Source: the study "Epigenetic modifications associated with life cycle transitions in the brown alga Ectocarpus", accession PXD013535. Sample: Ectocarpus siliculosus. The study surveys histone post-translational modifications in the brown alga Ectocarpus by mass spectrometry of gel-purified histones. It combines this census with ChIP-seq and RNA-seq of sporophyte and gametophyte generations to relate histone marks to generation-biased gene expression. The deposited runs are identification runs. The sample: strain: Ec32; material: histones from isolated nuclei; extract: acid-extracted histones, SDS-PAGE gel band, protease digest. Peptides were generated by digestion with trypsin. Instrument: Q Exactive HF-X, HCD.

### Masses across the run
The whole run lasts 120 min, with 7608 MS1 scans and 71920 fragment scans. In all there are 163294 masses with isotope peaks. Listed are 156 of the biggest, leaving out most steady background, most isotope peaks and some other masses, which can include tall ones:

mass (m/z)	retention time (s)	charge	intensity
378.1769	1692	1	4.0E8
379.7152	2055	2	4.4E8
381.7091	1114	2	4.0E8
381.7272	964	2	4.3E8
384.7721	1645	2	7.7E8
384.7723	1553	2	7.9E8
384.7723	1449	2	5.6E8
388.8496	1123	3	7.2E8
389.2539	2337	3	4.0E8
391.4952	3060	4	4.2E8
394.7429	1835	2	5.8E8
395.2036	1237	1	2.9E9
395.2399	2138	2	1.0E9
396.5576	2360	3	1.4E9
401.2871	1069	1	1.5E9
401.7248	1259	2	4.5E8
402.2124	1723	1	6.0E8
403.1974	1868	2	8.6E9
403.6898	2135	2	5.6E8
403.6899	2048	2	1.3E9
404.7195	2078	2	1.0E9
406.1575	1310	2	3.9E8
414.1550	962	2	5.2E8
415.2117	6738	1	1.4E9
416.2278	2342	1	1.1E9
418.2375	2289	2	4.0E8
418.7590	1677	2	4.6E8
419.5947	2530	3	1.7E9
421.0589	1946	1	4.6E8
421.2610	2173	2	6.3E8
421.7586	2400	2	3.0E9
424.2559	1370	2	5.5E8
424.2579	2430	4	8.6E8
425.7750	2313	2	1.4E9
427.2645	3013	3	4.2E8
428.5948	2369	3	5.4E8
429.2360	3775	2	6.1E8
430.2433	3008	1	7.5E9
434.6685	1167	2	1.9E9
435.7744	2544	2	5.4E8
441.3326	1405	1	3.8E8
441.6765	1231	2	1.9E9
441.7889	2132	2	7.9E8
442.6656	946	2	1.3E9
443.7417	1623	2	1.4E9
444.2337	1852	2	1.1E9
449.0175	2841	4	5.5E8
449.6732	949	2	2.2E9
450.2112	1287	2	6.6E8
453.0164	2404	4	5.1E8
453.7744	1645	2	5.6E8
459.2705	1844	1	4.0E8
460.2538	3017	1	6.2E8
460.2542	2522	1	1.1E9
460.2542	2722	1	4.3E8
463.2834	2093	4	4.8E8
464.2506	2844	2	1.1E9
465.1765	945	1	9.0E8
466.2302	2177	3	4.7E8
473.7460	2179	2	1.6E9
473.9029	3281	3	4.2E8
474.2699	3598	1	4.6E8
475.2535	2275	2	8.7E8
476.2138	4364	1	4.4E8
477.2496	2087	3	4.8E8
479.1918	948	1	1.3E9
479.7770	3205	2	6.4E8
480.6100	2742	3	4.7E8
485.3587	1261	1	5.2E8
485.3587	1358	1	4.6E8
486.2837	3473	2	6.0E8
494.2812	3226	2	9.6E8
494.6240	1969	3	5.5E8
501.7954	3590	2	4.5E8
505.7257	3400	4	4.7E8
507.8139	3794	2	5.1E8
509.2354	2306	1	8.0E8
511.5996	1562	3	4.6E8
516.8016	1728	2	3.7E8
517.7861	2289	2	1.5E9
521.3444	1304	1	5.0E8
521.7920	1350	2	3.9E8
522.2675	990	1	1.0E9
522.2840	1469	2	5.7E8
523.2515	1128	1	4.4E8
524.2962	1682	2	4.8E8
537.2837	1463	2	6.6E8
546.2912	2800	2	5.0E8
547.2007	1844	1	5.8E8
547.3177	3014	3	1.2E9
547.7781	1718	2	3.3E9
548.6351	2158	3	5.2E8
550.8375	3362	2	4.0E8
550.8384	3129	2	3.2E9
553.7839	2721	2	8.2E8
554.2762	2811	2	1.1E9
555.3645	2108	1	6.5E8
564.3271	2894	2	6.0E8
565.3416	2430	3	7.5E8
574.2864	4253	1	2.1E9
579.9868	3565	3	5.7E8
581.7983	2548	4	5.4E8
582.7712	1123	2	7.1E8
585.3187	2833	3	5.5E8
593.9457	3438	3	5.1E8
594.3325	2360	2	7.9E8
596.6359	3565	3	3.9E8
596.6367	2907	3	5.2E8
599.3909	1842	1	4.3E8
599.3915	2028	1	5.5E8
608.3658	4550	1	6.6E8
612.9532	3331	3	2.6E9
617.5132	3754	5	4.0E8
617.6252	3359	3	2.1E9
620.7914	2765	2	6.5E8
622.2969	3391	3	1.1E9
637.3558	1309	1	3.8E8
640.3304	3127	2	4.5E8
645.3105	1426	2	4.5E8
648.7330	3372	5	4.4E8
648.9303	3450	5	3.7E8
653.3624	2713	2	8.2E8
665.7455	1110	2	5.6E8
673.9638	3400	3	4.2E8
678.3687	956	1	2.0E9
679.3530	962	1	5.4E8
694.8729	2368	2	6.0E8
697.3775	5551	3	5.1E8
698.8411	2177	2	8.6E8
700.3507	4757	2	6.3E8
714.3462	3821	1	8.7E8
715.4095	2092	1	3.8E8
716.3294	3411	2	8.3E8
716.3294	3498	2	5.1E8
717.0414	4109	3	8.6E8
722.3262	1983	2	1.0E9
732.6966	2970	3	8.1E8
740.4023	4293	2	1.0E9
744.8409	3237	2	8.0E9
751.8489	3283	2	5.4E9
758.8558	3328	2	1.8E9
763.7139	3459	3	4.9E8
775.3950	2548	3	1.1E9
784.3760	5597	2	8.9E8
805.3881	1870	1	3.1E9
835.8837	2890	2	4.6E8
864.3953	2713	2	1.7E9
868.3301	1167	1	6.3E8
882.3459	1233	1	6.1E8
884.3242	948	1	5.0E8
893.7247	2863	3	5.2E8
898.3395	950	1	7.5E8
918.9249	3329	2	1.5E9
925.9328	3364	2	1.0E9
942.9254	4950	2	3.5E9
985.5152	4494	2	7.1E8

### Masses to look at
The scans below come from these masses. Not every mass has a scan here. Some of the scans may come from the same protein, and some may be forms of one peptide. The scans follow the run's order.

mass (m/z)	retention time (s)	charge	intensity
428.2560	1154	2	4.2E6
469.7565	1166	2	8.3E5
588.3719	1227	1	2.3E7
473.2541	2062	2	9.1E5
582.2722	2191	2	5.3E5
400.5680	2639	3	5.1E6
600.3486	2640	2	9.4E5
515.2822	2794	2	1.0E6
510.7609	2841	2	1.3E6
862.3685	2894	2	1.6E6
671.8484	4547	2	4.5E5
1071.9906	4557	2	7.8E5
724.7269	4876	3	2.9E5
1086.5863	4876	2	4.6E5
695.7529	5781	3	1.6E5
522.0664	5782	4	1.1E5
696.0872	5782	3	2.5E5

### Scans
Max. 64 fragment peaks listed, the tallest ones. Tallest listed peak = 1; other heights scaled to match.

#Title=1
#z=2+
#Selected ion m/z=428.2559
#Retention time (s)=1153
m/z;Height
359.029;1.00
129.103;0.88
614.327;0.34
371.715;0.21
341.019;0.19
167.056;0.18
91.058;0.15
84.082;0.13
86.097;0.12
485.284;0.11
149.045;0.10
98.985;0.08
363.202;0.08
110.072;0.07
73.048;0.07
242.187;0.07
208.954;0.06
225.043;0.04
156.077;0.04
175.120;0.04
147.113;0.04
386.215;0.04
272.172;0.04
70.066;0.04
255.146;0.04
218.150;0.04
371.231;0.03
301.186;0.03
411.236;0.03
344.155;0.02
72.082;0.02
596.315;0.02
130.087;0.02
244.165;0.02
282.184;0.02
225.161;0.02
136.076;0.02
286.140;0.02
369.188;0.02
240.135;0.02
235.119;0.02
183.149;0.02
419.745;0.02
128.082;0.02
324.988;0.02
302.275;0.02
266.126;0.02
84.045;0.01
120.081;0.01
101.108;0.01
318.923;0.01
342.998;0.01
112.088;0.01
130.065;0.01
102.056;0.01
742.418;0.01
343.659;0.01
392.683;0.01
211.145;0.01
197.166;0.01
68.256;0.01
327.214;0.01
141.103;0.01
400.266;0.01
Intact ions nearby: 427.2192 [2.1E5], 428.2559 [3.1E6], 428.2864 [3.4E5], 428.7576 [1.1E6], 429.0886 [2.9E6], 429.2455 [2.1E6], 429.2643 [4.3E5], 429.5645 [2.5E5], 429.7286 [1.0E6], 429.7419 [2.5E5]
Matches:
1) LKEVNPR	0.99
Source protein: Enhancer of rudimentary homolog (Esi_0274_0017, D7FUP2)
Identified fragments: y(5) 614.327, y(6)²⁺ 371.715, K-NH3 immonium 84.082, L/I immonium 86.097, y(4) 485.284, y(6)-NH3²⁺ 363.202, b(2) 242.187, y(1) 175.120, y(3) 386.215, y(2) 272.172, P immonium 70.066, y(2)-NH3 255.146, b(3) 371.231, V immonium 72.082, y(5)-H2O 596.315, b(2)-NH3 225.161, y(3)-NH3 369.188, precursor-NH3²⁺ 419.745, E-H2O immonium 84.045, K immonium 101.108, R-NH3 immonium 112.088, E immonium 102.056, y(6) 742.418

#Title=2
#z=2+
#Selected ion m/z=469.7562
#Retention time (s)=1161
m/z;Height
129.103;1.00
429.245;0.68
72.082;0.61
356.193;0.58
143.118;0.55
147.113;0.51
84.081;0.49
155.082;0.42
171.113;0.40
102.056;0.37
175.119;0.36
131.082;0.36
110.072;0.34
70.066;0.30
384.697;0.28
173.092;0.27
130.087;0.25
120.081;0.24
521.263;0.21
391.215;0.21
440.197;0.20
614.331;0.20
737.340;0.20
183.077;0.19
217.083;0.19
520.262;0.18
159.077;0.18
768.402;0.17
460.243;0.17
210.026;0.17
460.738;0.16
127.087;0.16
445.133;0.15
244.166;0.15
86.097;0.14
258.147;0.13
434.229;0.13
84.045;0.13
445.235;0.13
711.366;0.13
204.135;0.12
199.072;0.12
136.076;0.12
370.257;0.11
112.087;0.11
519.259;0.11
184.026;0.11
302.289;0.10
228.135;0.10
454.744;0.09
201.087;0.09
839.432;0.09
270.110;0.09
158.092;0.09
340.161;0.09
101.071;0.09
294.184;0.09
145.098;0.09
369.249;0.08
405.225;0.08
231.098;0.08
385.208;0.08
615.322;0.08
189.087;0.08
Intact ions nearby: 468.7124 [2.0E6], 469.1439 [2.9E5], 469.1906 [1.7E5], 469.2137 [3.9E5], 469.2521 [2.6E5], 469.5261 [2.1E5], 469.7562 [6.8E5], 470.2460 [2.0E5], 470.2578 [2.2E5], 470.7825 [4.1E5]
Matches:
1) VAGPGQPQGK	0.99
Source protein: Uncharacterized protein (Esi_0032_0001, D7FWZ9)
Identified fragments: y(1)-H2O 129.103, y(4) 429.245, V immonium 72.082, y(7)²⁺ 356.193, a(2) 143.118, y(1) 147.113, K-NH3 immonium 84.081, b(2) 171.113, P immonium 70.066, y(1)-NH3 130.087, y(6) 614.331, y(8) 768.402, Q-NH3 immonium 84.045, y(2) 204.135, b(3) 228.135, y(9) 839.432, int GPGQ 340.161, Q immonium 101.071

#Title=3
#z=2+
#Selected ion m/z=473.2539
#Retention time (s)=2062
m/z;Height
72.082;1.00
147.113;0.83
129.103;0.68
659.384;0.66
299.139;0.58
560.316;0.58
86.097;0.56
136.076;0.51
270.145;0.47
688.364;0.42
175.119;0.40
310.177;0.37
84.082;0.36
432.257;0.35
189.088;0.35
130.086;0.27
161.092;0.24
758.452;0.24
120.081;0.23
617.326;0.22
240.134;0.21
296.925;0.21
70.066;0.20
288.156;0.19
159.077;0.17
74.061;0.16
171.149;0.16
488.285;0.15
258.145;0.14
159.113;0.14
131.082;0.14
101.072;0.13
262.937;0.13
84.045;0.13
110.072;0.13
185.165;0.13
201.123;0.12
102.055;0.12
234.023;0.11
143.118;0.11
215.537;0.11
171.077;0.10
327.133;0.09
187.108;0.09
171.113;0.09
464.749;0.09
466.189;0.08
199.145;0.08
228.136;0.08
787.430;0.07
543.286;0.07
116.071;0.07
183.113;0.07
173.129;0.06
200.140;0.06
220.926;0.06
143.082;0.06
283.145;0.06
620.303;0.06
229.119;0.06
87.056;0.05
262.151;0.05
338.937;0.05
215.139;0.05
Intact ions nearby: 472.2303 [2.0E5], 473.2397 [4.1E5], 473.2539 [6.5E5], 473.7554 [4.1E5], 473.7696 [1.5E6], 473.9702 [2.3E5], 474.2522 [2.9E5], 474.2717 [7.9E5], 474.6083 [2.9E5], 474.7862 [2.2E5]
Matches:
1) ASVAEAIER	0.99
Source protein: Uncharacterized protein (Esi_0032_0001, D7FWZ9)
Identified fragments: V immonium 72.082, L/I immonium 86.097, y(6) 688.364, y(1) 175.119, y(5) 617.326, b(3)-H2O 240.134, b(2) 159.077, y(4) 488.285, b(3) 258.145, a(2) 131.082, E-H2O immonium 84.045, E immonium 102.055, y(7) 787.430
Probable second peptide in the scan: TSVVQGLSR, charge 2, m/z 473.77; its peaks: b(2) 189.088, y(2) 262.151, b(3) 288.156, y(4) 432.257, y(5) 560.316, y(6) 659.384, y(7) 758.452

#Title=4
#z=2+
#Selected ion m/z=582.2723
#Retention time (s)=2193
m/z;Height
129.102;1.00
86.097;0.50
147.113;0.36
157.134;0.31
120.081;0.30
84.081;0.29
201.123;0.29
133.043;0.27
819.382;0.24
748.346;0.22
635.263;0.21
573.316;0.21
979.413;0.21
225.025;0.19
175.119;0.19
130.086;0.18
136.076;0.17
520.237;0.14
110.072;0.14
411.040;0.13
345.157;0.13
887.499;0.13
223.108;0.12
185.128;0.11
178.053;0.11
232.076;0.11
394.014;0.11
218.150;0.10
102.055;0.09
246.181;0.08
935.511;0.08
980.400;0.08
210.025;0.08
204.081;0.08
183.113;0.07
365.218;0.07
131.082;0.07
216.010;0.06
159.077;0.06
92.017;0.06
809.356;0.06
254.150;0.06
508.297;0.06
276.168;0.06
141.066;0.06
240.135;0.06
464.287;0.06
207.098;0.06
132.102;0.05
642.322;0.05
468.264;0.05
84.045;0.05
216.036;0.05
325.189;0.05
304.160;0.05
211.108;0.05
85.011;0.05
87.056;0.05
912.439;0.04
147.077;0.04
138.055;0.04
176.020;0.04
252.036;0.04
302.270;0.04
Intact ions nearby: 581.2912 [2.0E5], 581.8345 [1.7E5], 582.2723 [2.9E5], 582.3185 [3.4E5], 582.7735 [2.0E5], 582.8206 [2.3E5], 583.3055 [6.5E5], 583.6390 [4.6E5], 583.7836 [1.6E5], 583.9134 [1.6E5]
Matches:
1) ALC[Carbamidomethyl]ALDSEER	0.99
Source protein: Delta-1-pyrroline-5-carboxylate synthase (P5CS, D7G5M6)
Identified fragments: L/I immonium 86.097, a(2) 157.134, C(cam) immonium 133.043, y(7) 819.382, y(6) 748.346, y(5) 635.263, y(8) 979.413, y(1) 175.119, y(4) 520.237, b(3) 345.157, b(2) 185.128, E immonium 102.055, E-H2O immonium 84.045, y(2) 304.160

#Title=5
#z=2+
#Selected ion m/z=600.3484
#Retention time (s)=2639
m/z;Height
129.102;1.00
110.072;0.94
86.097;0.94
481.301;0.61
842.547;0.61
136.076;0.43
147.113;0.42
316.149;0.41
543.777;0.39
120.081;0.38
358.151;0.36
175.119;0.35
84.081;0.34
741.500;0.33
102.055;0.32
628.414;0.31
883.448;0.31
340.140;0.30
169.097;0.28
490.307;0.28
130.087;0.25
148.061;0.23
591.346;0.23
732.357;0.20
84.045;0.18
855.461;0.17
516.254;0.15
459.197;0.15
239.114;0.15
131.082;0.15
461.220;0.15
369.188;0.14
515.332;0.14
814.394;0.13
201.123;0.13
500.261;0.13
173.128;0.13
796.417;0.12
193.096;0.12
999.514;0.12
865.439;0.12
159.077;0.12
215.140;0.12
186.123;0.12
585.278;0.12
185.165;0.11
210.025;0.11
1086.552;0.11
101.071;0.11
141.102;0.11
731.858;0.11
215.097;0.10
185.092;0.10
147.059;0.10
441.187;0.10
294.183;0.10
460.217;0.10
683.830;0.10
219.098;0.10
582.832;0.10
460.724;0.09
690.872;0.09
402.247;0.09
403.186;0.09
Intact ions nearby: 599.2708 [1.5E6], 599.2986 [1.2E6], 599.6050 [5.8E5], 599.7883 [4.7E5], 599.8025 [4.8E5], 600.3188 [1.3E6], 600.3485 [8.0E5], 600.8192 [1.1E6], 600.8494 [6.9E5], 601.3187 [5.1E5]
Matches:
1) GYHTILLVQR	0.99
Source protein: Enhancer of rudimentary homolog (Esi_0274_0017, D7FUP2)
Identified fragments: H immonium 110.072, L/I immonium 86.097, y(8)-H2O²⁺ 481.301, y(7) 842.547, Y immonium 136.076, b(3) 358.151, y(1) 175.119, y(6) 741.500, y(5) 628.414, b(3)-H2O 340.140, y(8)²⁺ 490.307, precursor-H2O²⁺ 591.346, Q-NH3 immonium 84.045, b(4) 459.197, int HT 239.114, y(4) 515.332, a(2) 193.096, int TI 215.140, Q immonium 101.071, b(4)-H2O 441.187, y(3) 402.247

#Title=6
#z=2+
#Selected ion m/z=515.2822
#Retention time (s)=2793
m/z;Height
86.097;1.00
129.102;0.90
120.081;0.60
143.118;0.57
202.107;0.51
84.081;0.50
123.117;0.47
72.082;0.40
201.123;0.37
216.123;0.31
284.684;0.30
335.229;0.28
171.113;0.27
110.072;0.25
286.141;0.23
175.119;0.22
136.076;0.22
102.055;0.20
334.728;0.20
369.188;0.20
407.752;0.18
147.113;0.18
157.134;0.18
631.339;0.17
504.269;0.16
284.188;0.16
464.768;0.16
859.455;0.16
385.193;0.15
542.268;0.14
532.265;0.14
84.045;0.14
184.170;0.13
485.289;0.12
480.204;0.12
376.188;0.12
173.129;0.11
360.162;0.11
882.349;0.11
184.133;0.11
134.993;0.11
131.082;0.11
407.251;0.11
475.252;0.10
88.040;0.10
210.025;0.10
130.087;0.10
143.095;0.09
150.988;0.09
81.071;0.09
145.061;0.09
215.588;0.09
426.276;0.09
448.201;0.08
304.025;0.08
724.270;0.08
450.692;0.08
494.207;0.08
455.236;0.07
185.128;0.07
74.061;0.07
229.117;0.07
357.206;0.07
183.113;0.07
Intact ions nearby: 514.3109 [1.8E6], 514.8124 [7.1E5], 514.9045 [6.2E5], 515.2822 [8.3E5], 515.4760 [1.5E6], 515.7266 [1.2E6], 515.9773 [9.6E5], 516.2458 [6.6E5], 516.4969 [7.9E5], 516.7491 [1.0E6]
Matches:
1) AVDLGVVGGDK	0.99
Source protein: Delta-1-pyrroline-5-carboxylate synthase (P5CS, D7G5M6)
Identified fragments: L/I immonium 86.097, y(1)-H2O 129.102, a(2) 143.118, K-NH3 immonium 84.081, V immonium 72.082, b(2) 171.113, b(3) 286.141, y(1) 147.113, y(7) 631.339, y(9) 859.455, y(4) 376.188, y(5) 475.252, D immonium 88.040, y(1)-NH3 130.087

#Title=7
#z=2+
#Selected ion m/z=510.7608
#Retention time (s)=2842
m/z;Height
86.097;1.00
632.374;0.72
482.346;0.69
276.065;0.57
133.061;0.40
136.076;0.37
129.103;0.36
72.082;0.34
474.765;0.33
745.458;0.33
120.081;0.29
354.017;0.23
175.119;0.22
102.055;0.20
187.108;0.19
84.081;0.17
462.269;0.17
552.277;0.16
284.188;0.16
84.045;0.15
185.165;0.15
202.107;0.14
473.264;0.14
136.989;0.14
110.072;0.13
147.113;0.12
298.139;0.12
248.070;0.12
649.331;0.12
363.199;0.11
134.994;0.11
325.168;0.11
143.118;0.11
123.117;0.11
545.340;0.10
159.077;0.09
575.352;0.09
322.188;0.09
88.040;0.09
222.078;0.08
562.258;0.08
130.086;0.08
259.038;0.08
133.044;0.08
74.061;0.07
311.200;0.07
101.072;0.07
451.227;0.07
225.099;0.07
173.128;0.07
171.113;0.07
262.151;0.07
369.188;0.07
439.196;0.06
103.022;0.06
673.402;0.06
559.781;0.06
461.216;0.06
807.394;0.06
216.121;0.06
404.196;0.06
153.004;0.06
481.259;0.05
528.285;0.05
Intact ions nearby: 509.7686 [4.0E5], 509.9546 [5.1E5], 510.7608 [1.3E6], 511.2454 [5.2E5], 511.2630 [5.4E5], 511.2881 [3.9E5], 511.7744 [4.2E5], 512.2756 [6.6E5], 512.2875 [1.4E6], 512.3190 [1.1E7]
Matches:
1) DC[Carbamidomethyl]IGLVTSR	0.99
Source protein: Delta-1-pyrroline-5-carboxylate synthase (P5CS, D7G5M6)
Identified fragments: L/I immonium 86.097, y(6) 632.374, b(2) 276.065, V immonium 72.082, y(7) 745.458, y(1) 175.119, y(4) 462.269, a(2) 248.070, y(3) 363.199, y(5) 575.352, a(1) 88.040, C(cam) immonium 133.044, T immonium 74.061, y(2) 262.151

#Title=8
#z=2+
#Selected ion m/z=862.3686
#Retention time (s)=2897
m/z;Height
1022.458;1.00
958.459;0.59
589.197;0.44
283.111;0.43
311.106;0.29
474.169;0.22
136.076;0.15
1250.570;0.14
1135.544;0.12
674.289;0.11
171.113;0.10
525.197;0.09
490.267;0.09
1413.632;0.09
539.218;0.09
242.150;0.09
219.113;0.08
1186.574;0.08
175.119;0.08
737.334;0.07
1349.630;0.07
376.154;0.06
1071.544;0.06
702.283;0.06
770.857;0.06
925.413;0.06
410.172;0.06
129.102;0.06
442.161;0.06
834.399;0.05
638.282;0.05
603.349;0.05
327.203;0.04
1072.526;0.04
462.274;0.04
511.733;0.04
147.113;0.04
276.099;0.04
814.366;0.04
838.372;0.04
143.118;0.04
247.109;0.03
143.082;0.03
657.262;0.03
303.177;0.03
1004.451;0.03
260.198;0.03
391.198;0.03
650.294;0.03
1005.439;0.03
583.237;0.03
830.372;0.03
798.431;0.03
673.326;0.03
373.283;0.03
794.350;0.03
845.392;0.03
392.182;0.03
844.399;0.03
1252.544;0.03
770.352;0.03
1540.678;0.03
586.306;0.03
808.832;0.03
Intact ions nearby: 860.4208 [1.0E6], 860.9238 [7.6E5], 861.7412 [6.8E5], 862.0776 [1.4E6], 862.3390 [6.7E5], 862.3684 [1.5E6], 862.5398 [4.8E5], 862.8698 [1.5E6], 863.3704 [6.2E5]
Matches:
1) M[Oxidation]YYDLPSTSQAM[Oxidation]ER	0.99
Source protein: Enhancer of rudimentary homolog (Esi_0274_0017, D7FUP2)
Identified fragments: y(9) 1022.458, y(9)-CH4SO 958.459, b(4) 589.197, a(2) 283.111, b(2) 311.106, b(3) 474.169, Y immonium 136.076, y(11) 1250.570, y(10) 1135.544, a(5) 674.289, b(4)-CH4SO 525.197, y(12) 1413.632, y(11)-CH4SO 1186.574, y(1) 175.119, y(12)-CH4SO 1349.630, y(10)-CH4SO 1071.544, b(5) 702.283, y(8) 925.413, b(3)-CH4SO 410.172, int YYD 442.161, b(5)-CH4SO 638.282, y(9)²⁺ 511.733, y(7) 838.372, b(2)-CH4SO 247.109, y(9)-H2O 1004.451, y(5) 650.294, y(9)-NH3 1005.439, precursor-CH4SO²⁺ 830.372, y(6)-CH4SO 673.326, int YDL 392.182

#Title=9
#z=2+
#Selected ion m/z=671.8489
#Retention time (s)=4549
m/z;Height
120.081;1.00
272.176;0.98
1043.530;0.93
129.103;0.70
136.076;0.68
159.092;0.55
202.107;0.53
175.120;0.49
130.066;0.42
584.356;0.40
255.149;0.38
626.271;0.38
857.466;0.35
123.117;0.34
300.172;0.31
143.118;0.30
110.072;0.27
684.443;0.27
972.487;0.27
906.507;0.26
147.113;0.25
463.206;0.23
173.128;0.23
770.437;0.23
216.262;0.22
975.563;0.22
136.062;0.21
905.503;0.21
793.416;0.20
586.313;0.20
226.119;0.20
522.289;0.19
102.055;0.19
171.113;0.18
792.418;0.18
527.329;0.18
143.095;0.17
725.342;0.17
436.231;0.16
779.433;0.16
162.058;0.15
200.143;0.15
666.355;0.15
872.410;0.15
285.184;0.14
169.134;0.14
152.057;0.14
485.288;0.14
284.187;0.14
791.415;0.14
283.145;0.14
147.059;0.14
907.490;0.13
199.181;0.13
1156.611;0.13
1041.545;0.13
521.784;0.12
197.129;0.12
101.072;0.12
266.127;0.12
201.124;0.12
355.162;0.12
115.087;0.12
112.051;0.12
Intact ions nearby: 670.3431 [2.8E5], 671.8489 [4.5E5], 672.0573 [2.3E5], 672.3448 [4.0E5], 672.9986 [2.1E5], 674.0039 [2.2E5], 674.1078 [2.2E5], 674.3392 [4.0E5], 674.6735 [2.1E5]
Matches:
1) WLADSWGPAALR	0.99
Source protein: Uncharacterized protein (Esi_0032_0001, D7FWZ9)
Identified fragments: a(2) 272.176, y(10) 1043.530, W immonium 159.092, y(1) 175.120, y(6) 584.356, y(8) 857.466, b(2) 300.172, y(9) 972.487, y(7) 770.437, int GPA 226.119, y(5) 527.329, y(11) 1156.611

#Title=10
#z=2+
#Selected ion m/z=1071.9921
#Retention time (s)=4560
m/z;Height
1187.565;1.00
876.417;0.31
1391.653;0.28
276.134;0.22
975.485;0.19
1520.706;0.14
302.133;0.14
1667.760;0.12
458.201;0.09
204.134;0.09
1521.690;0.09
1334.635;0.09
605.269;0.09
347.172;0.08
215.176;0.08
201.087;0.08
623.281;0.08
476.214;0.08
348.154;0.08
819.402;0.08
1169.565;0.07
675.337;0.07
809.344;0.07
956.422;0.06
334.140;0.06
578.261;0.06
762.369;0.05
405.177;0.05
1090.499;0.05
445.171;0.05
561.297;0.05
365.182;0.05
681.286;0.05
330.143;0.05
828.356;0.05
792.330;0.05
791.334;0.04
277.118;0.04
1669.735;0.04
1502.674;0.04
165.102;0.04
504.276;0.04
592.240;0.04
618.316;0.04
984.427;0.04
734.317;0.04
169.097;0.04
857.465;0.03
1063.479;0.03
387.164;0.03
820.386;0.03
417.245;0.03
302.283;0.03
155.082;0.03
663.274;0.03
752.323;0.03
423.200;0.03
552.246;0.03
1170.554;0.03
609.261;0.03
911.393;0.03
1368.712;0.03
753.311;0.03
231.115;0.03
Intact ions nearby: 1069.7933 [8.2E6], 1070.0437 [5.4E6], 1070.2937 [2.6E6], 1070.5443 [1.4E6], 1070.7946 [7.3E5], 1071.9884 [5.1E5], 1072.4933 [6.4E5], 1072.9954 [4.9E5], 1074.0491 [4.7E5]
Matches:
1) EAFQFEGFPDVGGSGGGSGGVGK	0.99
Source protein: Transmembrane protein (Esi_0270_0013, D7FUI3)
Identified fragments: y(15) 1187.565, y(12) 876.417, y(17) 1391.653, int FQ 276.134, y(13) 975.485, y(18) 1520.706, y(19) 1667.760, b(4)-H2O 458.201, y(2) 204.134, y(16) 1334.635, b(5)-H2O 605.269, int AFQ 347.172, b(2) 201.087, b(5) 623.281, b(4) 476.214, b(3) 348.154, y(11) 819.402, y(15)-H2O 1169.565, y(9) 675.337, b(7) 809.344, b(8) 956.422, int FEG 334.140, y(10) 762.369, int QFE 405.177, y(14) 1090.499, y(7) 561.297, b(3)-H2O 330.143, b(7)-NH3 792.330, b(7)-H2O 791.334, int FE 277.118, y(18)-H2O 1502.674, y(6) 504.276, y(8) 618.316, b(6)-H2O 734.317, precursor-NH3²⁺ 1063.479, int QFE-H2O 387.164, y(5) 417.245, b(6) 752.323, int FQF 423.200, int FQFE 552.246

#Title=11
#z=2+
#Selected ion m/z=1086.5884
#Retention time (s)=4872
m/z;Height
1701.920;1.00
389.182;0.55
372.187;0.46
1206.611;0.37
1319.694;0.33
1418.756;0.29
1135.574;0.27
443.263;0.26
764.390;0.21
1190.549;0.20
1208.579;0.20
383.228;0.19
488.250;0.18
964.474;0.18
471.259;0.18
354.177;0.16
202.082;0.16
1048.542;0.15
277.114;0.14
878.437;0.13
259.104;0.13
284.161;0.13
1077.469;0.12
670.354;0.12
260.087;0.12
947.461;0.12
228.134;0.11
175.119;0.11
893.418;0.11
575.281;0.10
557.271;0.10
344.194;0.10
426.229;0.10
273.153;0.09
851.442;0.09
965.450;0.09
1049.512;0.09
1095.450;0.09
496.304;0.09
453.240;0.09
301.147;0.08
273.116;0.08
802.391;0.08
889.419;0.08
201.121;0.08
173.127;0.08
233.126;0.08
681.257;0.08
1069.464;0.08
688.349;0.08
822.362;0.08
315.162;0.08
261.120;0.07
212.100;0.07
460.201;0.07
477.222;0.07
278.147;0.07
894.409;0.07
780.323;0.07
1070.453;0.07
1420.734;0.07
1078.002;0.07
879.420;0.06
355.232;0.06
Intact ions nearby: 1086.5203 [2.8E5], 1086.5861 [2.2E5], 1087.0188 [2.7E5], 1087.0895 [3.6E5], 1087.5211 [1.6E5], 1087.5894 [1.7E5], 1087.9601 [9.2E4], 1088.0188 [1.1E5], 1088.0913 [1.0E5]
Matches:
1) AVSGGVPSVVIASGLNPYSIER	0.98
Source protein: Delta-1-pyrroline-5-carboxylate synthase (P5CS, D7G5M6)
Identified fragments: y(16) 1701.920, b(5) 372.187, y(11) 1206.611, y(12) 1319.694, y(13) 1418.756, y(10) 1135.574, a(6) 443.263, y(6) 764.390, int VPSV 383.228, int LNPY 488.250, b(6) 471.259, b(5)-H2O 354.177, int SGG 202.082, y(9) 1048.542, y(7) 878.437, int VPS 284.161, int LN 228.134, y(1) 175.119, a(5) 344.194, b(6)-H2O 453.240, b(4) 315.162

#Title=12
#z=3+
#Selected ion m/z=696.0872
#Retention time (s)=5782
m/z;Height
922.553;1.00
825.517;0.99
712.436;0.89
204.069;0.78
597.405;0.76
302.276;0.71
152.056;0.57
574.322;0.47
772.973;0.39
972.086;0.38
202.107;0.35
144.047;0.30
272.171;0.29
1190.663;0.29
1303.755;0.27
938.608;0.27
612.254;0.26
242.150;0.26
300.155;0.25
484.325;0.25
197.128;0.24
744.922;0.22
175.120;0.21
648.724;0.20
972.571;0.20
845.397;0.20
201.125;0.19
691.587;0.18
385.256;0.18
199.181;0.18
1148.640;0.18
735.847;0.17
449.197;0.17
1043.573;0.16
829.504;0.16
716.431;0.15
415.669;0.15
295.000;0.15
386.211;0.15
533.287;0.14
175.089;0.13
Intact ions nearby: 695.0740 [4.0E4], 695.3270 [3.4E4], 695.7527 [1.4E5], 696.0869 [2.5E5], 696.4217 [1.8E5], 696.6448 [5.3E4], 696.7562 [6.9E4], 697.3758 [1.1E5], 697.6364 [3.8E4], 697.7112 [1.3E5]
Matches:
1) AAVGELLKLDHLIDLVIPR with an M+1 precursor	0.99
Source protein: Delta-1-pyrroline-5-carboxylate synthase (P5CS, D7G5M6)
Identified fragments: y(16)²⁺ 922.553, y(7) 825.517, y(6) 712.436, y(5) 597.405, b(11)²⁺ 574.322, y(13)²⁺ 772.973, y(17)²⁺ 972.086, y(2) 272.171, y(11) 1303.755, y(8) 938.608, b(3) 242.150, int GEL 300.155, y(4) 484.325, b(14)²⁺ 744.922, y(1) 175.120, y(3) 385.256, y(12)²⁺ 716.431

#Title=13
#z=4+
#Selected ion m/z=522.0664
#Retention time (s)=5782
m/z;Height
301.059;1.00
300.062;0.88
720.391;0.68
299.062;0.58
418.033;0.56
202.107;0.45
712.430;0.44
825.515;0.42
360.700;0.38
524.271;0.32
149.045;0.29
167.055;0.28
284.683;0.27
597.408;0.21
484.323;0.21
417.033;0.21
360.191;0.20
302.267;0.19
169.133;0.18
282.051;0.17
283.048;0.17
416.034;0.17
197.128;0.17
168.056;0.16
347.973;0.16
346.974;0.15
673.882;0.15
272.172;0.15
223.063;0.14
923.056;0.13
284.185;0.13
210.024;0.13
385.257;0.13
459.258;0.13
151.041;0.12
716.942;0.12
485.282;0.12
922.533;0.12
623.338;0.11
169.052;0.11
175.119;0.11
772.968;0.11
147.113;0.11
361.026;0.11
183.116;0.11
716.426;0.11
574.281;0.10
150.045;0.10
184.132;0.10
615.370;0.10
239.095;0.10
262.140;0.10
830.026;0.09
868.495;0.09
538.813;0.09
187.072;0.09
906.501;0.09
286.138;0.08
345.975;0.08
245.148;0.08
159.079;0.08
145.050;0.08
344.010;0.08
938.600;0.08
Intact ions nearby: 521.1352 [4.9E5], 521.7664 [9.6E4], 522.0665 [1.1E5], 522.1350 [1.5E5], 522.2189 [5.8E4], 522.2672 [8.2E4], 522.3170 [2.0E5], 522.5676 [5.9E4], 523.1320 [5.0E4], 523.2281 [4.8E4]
Matches:
1) AAVGELLKLDHLIDLVIPR	0.99
Source protein: Delta-1-pyrroline-5-carboxylate synthase (P5CS, D7G5M6)
Identified fragments: y(6) 712.430, y(7) 825.515, y(5) 597.408, y(4) 484.323, y(2) 272.172, y(3) 385.257, y(1) 175.119, y(13)²⁺ 772.968, y(12)²⁺ 716.426, y(16)³⁺ 615.370, y(8) 938.600

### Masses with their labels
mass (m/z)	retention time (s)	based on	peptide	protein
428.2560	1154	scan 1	LKEVNPR	Enhancer of rudimentary homolog (D7FUP2)
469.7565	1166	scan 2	VAGPGQPQGK	Uncharacterized protein (D7FWZ9)
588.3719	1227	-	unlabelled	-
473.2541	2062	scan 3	ASVAEAIER	Uncharacterized protein (D7FWZ9)
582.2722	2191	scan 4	ALC[Carbamidomethyl]ALDSEER	P5CS
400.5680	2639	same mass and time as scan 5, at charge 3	GYHTILLVQR	Enhancer of rudimentary homolog (D7FUP2)
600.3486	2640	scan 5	GYHTILLVQR	Enhancer of rudimentary homolog (D7FUP2)
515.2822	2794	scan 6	AVDLGVVGGDK	P5CS
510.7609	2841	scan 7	DC[Carbamidomethyl]IGLVTSR	P5CS
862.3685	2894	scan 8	M[Oxidation]YYDLPSTSQAM[Oxidation]ER	Enhancer of rudimentary homolog (D7FUP2)
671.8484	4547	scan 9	WLADSWGPAALR	Uncharacterized protein (D7FWZ9)
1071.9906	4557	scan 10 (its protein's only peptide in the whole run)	EAFQFEGFPDVGGSGGGSGGVGK	Transmembrane protein (D7FUI3) (rests on one peptide)
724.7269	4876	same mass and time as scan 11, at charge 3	AVSGGVPSVVIASGLNPYSIER	P5CS
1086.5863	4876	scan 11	AVSGGVPSVVIASGLNPYSIER	P5CS
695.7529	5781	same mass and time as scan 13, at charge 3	AAVGELLKLDHLIDLVIPR	P5CS
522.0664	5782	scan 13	AAVGELLKLDHLIDLVIPR	P5CS
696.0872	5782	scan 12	AAVGELLKLDHLIDLVIPR with an M+1 precursor	P5CS

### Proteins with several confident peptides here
- Scans 1, 5 and 8: 3 peptides of Enhancer of rudimentary homolog (Esi_0274_0017, D7FUP2). These scans cover residues 2-11, 18-31 and 40-46 of its 101 residues.
- Scans 2, 3 and 9: 3 peptides of Uncharacterized protein (Esi_0032_0001, D7FWZ9). These scans cover residues 59-67, 127-138 and 196-205 of its 260 residues.
- Scans 4, 6, 7, 11, 12 and 13: 5 peptides of Delta-1-pyrroline-5-carboxylate synthase (P5CS, D7G5M6). These scans cover residues 174-195, 239-248, 398-425 and 482-492 of its 625 residues.